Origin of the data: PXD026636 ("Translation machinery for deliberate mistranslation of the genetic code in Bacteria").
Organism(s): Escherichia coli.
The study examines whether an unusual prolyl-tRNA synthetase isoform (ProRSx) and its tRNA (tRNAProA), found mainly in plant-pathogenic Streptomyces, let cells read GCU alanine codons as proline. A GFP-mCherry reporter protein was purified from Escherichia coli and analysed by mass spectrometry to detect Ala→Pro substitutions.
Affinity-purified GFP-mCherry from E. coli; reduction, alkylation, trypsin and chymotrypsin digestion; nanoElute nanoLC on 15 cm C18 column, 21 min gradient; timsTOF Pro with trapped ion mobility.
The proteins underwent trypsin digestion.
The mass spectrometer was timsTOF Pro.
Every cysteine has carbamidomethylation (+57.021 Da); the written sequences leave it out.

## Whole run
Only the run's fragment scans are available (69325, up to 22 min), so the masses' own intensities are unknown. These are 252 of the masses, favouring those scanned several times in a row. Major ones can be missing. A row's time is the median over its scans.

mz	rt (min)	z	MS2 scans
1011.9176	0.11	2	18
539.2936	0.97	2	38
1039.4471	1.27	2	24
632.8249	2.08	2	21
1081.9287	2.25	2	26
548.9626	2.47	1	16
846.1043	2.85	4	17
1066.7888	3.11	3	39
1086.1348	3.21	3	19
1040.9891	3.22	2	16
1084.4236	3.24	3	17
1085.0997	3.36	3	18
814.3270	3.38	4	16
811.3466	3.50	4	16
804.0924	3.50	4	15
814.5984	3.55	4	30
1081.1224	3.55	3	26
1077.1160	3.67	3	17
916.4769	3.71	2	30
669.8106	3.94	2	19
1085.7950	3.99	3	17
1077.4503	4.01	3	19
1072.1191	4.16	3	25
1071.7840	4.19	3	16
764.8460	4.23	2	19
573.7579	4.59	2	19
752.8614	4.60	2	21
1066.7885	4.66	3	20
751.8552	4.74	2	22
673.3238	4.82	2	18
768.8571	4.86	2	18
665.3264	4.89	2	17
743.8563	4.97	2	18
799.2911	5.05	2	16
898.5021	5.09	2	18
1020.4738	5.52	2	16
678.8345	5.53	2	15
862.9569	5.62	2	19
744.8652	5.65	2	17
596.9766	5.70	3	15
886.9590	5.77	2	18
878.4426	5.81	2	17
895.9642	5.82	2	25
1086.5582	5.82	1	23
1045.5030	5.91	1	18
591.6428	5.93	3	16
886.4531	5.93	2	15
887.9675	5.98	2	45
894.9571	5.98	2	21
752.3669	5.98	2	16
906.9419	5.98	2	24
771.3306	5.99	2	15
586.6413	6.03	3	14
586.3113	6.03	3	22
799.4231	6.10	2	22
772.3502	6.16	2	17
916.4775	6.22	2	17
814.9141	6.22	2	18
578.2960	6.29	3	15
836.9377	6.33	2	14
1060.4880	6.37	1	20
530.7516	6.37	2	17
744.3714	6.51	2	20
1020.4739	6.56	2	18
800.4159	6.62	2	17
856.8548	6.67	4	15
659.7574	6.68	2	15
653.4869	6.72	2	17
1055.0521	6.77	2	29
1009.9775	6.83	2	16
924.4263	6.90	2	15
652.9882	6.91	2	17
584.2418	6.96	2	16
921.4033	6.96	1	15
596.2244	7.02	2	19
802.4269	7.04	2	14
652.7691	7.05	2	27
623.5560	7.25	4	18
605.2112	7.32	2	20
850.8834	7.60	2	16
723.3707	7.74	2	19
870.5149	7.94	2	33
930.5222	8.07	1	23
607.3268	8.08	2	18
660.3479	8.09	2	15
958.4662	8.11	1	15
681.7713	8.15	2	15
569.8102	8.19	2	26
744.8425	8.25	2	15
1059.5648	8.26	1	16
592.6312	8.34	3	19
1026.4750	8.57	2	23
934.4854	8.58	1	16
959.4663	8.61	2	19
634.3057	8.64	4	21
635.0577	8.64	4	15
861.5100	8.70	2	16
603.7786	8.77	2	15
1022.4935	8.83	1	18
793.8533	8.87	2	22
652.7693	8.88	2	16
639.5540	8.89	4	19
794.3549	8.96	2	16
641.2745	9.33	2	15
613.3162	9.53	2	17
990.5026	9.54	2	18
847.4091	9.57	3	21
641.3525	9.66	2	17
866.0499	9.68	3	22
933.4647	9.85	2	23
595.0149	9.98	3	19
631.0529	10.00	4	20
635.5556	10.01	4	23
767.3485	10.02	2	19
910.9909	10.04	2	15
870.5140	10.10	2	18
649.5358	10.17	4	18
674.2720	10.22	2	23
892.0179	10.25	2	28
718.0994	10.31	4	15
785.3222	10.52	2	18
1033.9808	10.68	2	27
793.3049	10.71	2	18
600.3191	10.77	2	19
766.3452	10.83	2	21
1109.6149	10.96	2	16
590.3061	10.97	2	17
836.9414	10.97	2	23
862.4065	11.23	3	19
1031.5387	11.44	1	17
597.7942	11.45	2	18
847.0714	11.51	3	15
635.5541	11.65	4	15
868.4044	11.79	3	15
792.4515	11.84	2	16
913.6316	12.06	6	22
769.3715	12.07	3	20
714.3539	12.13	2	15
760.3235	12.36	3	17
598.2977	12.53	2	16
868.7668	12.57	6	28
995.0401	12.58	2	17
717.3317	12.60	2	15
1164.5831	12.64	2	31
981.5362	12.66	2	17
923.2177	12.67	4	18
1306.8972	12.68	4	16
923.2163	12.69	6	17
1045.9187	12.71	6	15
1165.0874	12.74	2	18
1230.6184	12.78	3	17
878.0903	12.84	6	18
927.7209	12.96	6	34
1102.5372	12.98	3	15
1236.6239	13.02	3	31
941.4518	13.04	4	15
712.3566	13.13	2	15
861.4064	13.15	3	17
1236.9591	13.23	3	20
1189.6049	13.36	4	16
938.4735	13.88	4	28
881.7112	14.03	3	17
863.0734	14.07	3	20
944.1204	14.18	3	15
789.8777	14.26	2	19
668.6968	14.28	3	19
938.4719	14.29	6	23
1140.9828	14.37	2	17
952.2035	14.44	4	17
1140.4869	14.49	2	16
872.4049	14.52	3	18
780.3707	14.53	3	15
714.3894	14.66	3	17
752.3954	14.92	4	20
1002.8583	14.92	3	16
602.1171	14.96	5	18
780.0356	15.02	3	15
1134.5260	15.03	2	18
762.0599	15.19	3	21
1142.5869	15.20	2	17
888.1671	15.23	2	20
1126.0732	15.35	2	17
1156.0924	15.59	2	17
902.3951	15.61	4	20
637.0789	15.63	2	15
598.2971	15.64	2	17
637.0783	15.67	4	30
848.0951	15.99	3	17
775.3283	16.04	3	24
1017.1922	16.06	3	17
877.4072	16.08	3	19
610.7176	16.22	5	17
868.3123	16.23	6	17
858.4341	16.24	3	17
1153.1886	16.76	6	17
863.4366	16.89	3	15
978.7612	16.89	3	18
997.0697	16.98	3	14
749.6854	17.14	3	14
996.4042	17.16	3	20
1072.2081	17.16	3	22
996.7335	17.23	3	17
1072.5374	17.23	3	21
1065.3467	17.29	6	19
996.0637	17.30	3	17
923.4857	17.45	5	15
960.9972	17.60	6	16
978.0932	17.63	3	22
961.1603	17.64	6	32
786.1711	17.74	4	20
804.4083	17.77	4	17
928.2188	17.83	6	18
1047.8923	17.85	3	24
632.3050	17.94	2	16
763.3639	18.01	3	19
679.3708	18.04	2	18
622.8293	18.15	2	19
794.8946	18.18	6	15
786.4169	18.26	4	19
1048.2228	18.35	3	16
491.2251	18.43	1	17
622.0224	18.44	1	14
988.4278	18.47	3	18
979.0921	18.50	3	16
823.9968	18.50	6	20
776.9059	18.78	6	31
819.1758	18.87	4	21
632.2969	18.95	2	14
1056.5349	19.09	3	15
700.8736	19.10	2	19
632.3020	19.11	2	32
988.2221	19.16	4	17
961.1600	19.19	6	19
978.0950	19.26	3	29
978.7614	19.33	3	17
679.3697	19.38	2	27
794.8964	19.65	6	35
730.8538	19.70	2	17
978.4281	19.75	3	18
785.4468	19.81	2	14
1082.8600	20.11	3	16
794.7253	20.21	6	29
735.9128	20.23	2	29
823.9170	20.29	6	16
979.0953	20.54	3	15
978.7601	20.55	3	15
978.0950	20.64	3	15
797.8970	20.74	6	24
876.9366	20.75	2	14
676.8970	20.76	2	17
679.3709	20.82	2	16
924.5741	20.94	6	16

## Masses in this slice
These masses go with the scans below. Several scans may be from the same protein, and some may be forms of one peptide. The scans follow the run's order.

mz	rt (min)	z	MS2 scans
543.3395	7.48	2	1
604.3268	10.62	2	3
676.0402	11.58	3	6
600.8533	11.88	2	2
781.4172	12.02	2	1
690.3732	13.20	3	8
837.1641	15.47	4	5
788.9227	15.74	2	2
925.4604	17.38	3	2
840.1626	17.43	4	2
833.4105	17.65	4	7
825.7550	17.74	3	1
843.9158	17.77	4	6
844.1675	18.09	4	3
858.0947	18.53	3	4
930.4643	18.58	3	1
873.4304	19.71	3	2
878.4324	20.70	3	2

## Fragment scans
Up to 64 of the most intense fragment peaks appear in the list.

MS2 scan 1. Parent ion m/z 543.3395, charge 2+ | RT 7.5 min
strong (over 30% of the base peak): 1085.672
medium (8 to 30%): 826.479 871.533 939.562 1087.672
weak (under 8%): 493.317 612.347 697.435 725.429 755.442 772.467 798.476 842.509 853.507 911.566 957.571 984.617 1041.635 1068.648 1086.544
Fragment annotation: p = 1085.672 | y7 = 871.533 | b7 = 826.479 | b8 = 939.562 | y6 = 772.467 | b6 = 697.435 | a8 = 911.566 | y6-NH3 = 755.442 | y8 = 984.617
Proposed peptide: TLVNRIELK - high, 99%
Protein: Green fluorescent protein (GFP, P42212, Aequorea victoria)

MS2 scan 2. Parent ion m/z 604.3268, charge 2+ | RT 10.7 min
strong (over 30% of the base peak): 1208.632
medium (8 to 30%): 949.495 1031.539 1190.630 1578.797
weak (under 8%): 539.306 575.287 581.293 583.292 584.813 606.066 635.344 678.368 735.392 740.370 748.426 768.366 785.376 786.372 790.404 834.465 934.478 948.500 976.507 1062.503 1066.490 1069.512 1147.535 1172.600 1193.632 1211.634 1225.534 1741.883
Fragment annotation: y6 = 735.392 | y8 = 948.500 | y7 = 834.465 | y5 = 678.368
Proposed peptide: MKNVGFIGWR - fairly high, 90%
Protein: Aspartate-semialdehyde dehydrogenase (asd, P0A9R0)

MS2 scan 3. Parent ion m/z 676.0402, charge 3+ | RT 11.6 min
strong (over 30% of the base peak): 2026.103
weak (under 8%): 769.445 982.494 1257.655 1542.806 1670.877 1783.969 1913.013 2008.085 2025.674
Fragment annotation: p = 2026.103 | y16 = 1783.969 | y11 = 1257.655 | y15 = 1670.877 | y17 = 1913.013 | b7 = 769.445 | y9 = 982.494
Proposed peptide: IELKGIDFKEDGNILGHK - fairly high, 90%
Protein: Green fluorescent protein (GFP, P42212, Aequorea victoria)

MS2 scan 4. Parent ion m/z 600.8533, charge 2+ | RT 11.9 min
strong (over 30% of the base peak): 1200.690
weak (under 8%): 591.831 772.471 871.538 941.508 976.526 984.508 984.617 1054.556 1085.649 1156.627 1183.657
Relative to scan 1, the neutral mass is about 115.03 Da heavier. Recurring here: that scan's y6, y7 and y8. Shifted by that mass: that scan's b7 to 941.508 (b8 here).
Fragment annotation: p = 1200.690 | b8 = 941.508 | y7 = 871.538 | y6 = 772.471 | y8 = 984.617
Proposed peptide: DTLVNRIELK - fairly high, 90%
Protein: Green fluorescent protein (GFP, P42212, Aequorea victoria)

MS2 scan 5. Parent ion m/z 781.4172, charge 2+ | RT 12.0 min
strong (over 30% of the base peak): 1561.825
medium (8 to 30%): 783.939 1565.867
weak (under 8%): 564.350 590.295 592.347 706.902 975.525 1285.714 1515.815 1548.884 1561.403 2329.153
Fragment annotation: p = 1561.825 | y11 = 1285.714
Proposed peptide: FEGDT(+27.99)LVNRIELK - very low, 25% or FEGDTLVNRIELK(+27.99) - very low, 10% or anything else - medium, 65%
Localization is not certain.
Protein: Green fluorescent protein (GFP, P42212, Aequorea victoria), if the peptide is right

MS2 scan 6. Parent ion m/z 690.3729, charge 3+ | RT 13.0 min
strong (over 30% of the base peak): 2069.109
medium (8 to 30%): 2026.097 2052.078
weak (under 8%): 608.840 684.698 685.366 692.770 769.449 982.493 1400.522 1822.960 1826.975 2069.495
Fragment annotation: p = 2069.109 | p-NH3^3 = 684.698 | y16 = 1826.975 | b10^2 = 608.840 | y9 = 982.493 | b7 = 769.449
Proposed peptide: IELKGIDFK(+43.01)EDGNILGHK - very low, 30% or anything else - medium, 70%
Protein: Green fluorescent protein (GFP, P42212, Aequorea victoria), if the peptide is right

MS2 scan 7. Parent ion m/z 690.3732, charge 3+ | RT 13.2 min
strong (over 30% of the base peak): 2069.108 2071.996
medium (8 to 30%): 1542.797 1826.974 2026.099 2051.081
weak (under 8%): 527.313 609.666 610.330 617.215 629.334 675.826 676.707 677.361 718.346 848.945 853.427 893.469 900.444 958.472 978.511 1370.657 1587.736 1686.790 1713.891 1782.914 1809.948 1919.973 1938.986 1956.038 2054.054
Fragment annotation: p = 2069.108 | y16 = 1826.974 | y14 = 1542.797 | y15 = 1713.891 | y16-NH3 = 1809.948 | y11^2 = 629.334 | y17^2 = 978.511 | y17 = 1956.038 | y17-NH3 = 1938.986 | b4 = 527.313 | y16^3 = 609.666 | y15-NH3^2 = 848.945 | b16^2 = 893.469
Proposed peptide: IELK(+43.01)GIDFKEDGNILGHK - very low, 35% or anything else - medium, 65%
Protein: Green fluorescent protein (GFP, P42212, Aequorea victoria), if the peptide is right

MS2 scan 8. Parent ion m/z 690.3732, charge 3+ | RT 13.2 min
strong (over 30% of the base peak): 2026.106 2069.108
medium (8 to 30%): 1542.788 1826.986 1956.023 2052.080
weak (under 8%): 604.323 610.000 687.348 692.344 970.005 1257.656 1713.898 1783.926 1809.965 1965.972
Fragment annotation: p = 2069.108 | y16 = 1826.986 | y14 = 1542.788 | y17 = 1956.023 | y16-NH3 = 1809.965 | y15 = 1713.898 | y11 = 1257.656 | y17-NH3^2 = 970.005
Proposed peptide: IELK(+43.01)GIDFKEDGNILGHK - very low, 20% or (+43.01)-IELKGIDFKEDGNILGHK - very low, 15% or anything else - medium, 65%
Localization is not certain.
Protein: Green fluorescent protein (GFP, P42212, Aequorea victoria), if the peptide is right

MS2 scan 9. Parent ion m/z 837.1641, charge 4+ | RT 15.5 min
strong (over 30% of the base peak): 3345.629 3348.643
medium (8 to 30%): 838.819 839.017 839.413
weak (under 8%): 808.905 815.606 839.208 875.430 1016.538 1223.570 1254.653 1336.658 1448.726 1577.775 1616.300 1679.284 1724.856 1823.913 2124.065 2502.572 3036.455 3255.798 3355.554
Fragment annotation: p = 3345.629 | b19 = 2124.065 | b12 = 1448.726 | b13 = 1577.775 | b27 = 3036.455 | b14 = 1724.856 | b15 = 1823.913
Proposed peptide: DPNEKRDHMVLLEFVTAAGITHGM(+15.99)DELYK - low, 60% or anything else - low, 40%
Protein: Green fluorescent protein (GFP, P42212, Aequorea victoria), if the peptide is right

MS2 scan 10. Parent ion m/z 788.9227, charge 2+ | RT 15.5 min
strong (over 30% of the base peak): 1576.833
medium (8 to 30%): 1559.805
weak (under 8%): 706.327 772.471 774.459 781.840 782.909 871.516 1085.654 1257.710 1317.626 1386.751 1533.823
Fragment annotation: p = 1576.833 | y11 = 1257.710 | y12 = 1386.751 | y6 = 772.471 | y9 = 1085.654 | b11 = 1317.626 | y7 = 871.516
Proposed peptide: (+43.01)-FEGDTLVNRIELK - low, 40% or anything else - low, 60%
Protein: Green fluorescent protein (GFP, P42212, Aequorea victoria), if the peptide is right

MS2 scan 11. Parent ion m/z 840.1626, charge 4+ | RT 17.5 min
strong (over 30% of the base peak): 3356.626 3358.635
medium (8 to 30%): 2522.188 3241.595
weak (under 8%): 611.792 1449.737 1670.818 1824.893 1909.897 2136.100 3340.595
Fragment annotation: y17 = 1909.897 | b10^2 = 611.792 | y19 = 2136.100
Proposed peptide: DPNEKRDHMVLLEFVTAAGIT(+27.99)HGMDELYK - very low, 15% or DPNEKRDHMVLLEFVT(+27.99)AAGITHGMDELYK - very low, 15% or anything else - medium, 70%
Localization is not certain.
Protein: Green fluorescent protein (GFP, P42212, Aequorea victoria), if the peptide is right

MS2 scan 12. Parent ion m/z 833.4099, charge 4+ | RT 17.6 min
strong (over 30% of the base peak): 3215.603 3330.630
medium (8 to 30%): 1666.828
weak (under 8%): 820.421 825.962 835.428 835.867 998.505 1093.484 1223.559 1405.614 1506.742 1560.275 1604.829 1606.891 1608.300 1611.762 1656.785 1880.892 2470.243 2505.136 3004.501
Fragment annotation: p = 3330.630 | y28 = 3215.603 | y28^2 = 1608.300 | y14 = 1506.742 | b10 = 1223.559 | y9 = 1093.484
Proposed peptide: DPN(+0.98)EKRDHMVLLEFVTAAGITHGMDELYK - low, 40% or anything else - low, 60%
Protein: Green fluorescent protein (GFP, P42212, Aequorea victoria), if the peptide is right

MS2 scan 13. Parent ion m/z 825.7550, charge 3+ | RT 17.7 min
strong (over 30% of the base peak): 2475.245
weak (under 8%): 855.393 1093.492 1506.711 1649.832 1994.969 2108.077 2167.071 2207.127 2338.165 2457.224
Fragment annotation: y20 = 2207.127 | y19 = 2108.077 | y21 = 2338.165 | y18 = 1994.969 | y14 = 1506.711 | y9 = 1093.492 | y7 = 855.393
Proposed peptide: HMVLLEFVTAAGITHGMDELYK - fairly high, 90%
Protein: Green fluorescent protein (GFP, P42212, Aequorea victoria)

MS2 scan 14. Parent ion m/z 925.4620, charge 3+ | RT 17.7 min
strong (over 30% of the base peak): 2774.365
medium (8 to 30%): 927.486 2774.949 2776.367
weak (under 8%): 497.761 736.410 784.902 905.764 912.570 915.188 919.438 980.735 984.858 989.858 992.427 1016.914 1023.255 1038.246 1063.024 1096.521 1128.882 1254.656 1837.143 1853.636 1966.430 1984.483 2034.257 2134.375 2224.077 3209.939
Fragment annotation: p = 2774.365 | p-H2O^3 = 919.438 | b8^2 = 497.761 | b14^2 = 784.902
Proposed peptide: RDHMVLLEFVT(+27.99)AAGITHGMDELYK - very low, 25% or anything else - medium, 75%
Protein: Green fluorescent protein (GFP, P42212, Aequorea victoria), if the peptide is right

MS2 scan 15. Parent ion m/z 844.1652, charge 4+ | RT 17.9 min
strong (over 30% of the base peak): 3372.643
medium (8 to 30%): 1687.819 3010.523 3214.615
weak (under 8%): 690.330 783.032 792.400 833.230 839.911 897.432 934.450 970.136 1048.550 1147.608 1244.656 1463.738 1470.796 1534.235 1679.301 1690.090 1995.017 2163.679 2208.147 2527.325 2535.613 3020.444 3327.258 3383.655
Fragment annotation: none made
Proposed peptide: unknown

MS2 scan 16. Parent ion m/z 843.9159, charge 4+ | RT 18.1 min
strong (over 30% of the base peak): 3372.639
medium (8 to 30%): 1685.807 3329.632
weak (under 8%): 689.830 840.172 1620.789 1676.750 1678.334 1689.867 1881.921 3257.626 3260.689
Fragment annotation: p = 3372.639 | b13 = 1620.789 | b11^2 = 689.830 | y17 = 1881.921
Proposed peptide: (+43.01)-DPNEKRDHMVLLEFVTAAGITHGMDELYK - very low, 15% or DPNEK(+43.01)RDHMVLLEFVTAAGITHGMDELYK - very low, 10% or anything else - medium, 75%
Localization is not certain.
Protein: Green fluorescent protein (GFP, P42212, Aequorea victoria), if the peptide is right

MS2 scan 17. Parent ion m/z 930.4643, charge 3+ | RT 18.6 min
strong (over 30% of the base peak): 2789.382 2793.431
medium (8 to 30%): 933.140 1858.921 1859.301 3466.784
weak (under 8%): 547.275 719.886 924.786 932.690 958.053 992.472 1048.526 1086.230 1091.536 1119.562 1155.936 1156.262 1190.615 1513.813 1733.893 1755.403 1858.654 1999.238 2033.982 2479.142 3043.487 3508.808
Fragment annotation: none made
Proposed peptide: not identified

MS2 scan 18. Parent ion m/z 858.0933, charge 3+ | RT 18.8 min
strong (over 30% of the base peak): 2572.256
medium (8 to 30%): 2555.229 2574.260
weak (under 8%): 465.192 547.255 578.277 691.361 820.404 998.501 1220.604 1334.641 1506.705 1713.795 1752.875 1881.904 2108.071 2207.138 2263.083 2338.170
Fragment annotation: p = 2572.256 | y20 = 2207.138 | y19 = 2108.071 | y17 = 1881.904 | b5 = 578.277 | b6 = 691.361 | b4 = 465.192 | b21 = 2263.083 | y14 = 1506.705 | y21 = 2338.170 | y16 = 1752.875 | y12 = 1334.641 | y9^2 = 547.255 | b11-H2O = 1220.604 | b7 = 820.404
Proposed peptide: D(-18.01)HMVLLEFVTAAGITHGMDELYK - low, 40% or anything else - low, 60%
Protein: Green fluorescent protein (GFP, P42212, Aequorea victoria), if the peptide is right

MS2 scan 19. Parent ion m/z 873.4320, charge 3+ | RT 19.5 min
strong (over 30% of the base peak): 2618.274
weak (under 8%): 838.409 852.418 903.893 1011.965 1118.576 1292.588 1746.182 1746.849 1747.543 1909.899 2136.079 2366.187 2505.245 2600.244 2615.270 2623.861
Fragment annotation: p = 2618.274 | y19 = 2136.079 | y21 = 2366.187 | y17 = 1909.899 | b7 = 838.409
Proposed peptide: DHMVLLEFVTAAGIT(+27.99)HGMDELYK - very low, 15% or DHMVLLEFVT(+27.99)AAGITHGMDELYK - very low, 15% or anything else - medium, 70%
Localization is not certain.
Protein: Green fluorescent protein (GFP, P42212, Aequorea victoria), if the peptide is right

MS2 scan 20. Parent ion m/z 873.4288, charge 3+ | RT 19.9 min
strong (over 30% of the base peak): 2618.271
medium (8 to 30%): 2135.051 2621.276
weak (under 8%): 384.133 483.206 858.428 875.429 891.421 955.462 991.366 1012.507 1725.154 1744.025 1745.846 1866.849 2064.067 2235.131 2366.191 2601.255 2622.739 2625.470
Fragment annotation: p = 2618.271 | y20 = 2235.131 | y21 = 2366.191 | y17^2 = 955.462 | b4 = 483.206 | b3 = 384.133
Proposed peptide: DHMVLLEFVTAAGIT(+27.99)HGMDELYK - very low, 15% or DHMVLLEFVT(+27.99)AAGITHGMDELYK - very low, 15% or anything else - medium, 70%
Localization is not certain.
Protein: Green fluorescent protein (GFP, P42212, Aequorea victoria), if the peptide is right

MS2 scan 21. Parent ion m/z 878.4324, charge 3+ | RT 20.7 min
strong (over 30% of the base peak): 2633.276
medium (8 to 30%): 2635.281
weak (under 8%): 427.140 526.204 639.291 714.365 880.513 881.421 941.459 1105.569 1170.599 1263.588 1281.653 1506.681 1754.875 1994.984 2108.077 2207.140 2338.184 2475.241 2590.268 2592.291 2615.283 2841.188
Fragment annotation: p = 2633.276 | y19 = 2108.077 | y21 = 2338.184 | y18 = 1994.984 | y20 = 2207.140 | y22 = 2475.241 | y11 = 1263.588 | b5 = 639.291 | b4 = 526.204 | b7 = 881.421 | y17^2 = 941.459 | b3 = 427.140
Proposed peptide: (+43.01)-DHMVLLEFVTAAGITHGMDELYK - very low, 35% or anything else - medium, 65%
Protein: Green fluorescent protein (GFP, P42212, Aequorea victoria), if the peptide is right

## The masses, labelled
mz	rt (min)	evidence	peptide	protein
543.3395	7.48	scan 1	TLVNRIELK	GFP
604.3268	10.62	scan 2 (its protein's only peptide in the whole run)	MKNVGFIGWR	asd (rests on one peptide)
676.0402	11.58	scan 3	IELKGIDFKEDGNILGHK	GFP
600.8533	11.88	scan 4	DTLVNRIELK	GFP
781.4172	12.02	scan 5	FEGDT(+27.99)LVNRIELK (only a guess)	GFP, if the peptide is right
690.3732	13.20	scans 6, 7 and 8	IELK(+43.01)GIDFKEDGNILGHK (only a guess)	GFP, if the peptide is right
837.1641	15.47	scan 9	DPNEKRDHMVLLEFVTAAGITHGM(+15.99)DELYK (uncertain)	GFP, if the peptide is right
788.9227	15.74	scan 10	(+43.01)-FEGDTLVNRIELK (only a guess)	GFP, if the peptide is right
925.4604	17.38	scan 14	RDHMVLLEFVT(+27.99)AAGITHGMDELYK (only a guess)	GFP, if the peptide is right
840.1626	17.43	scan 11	DPNEKRDHMVLLEFVTAAGIT(+27.99)HGMDELYK (only a guess)	GFP, if the peptide is right
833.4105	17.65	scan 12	DPN(+0.98)EKRDHMVLLEFVTAAGITHGMDELYK (only a guess)	GFP, if the peptide is right
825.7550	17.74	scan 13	HMVLLEFVTAAGITHGMDELYK	GFP
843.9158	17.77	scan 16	(+43.01)-DPNEKRDHMVLLEFVTAAGITHGMDELYK (only a guess)	GFP, if the peptide is right
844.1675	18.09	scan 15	unlabelled	-
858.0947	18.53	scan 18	D(-18.01)HMVLLEFVTAAGITHGMDELYK (only a guess)	GFP, if the peptide is right
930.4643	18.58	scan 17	unlabelled	-
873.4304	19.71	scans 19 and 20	DHMVLLEFVTAAGIT(+27.99)HGMDELYK (only a guess)	GFP, if the peptide is right
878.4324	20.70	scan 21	(+43.01)-DHMVLLEFVTAAGITHGMDELYK (only a guess)	GFP, if the peptide is right

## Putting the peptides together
- Scans 1, 3, 4 and 13: 4 peptides of Green fluorescent protein (GFP, P42212, Aequorea victoria). These scans cover residues 117-140 and 217-238 of its 238 residues. Scans 5, 6, 7, 8, 9, 10, 11, 12, 14, 16, 18, 19, 20 and 21 may belong here too.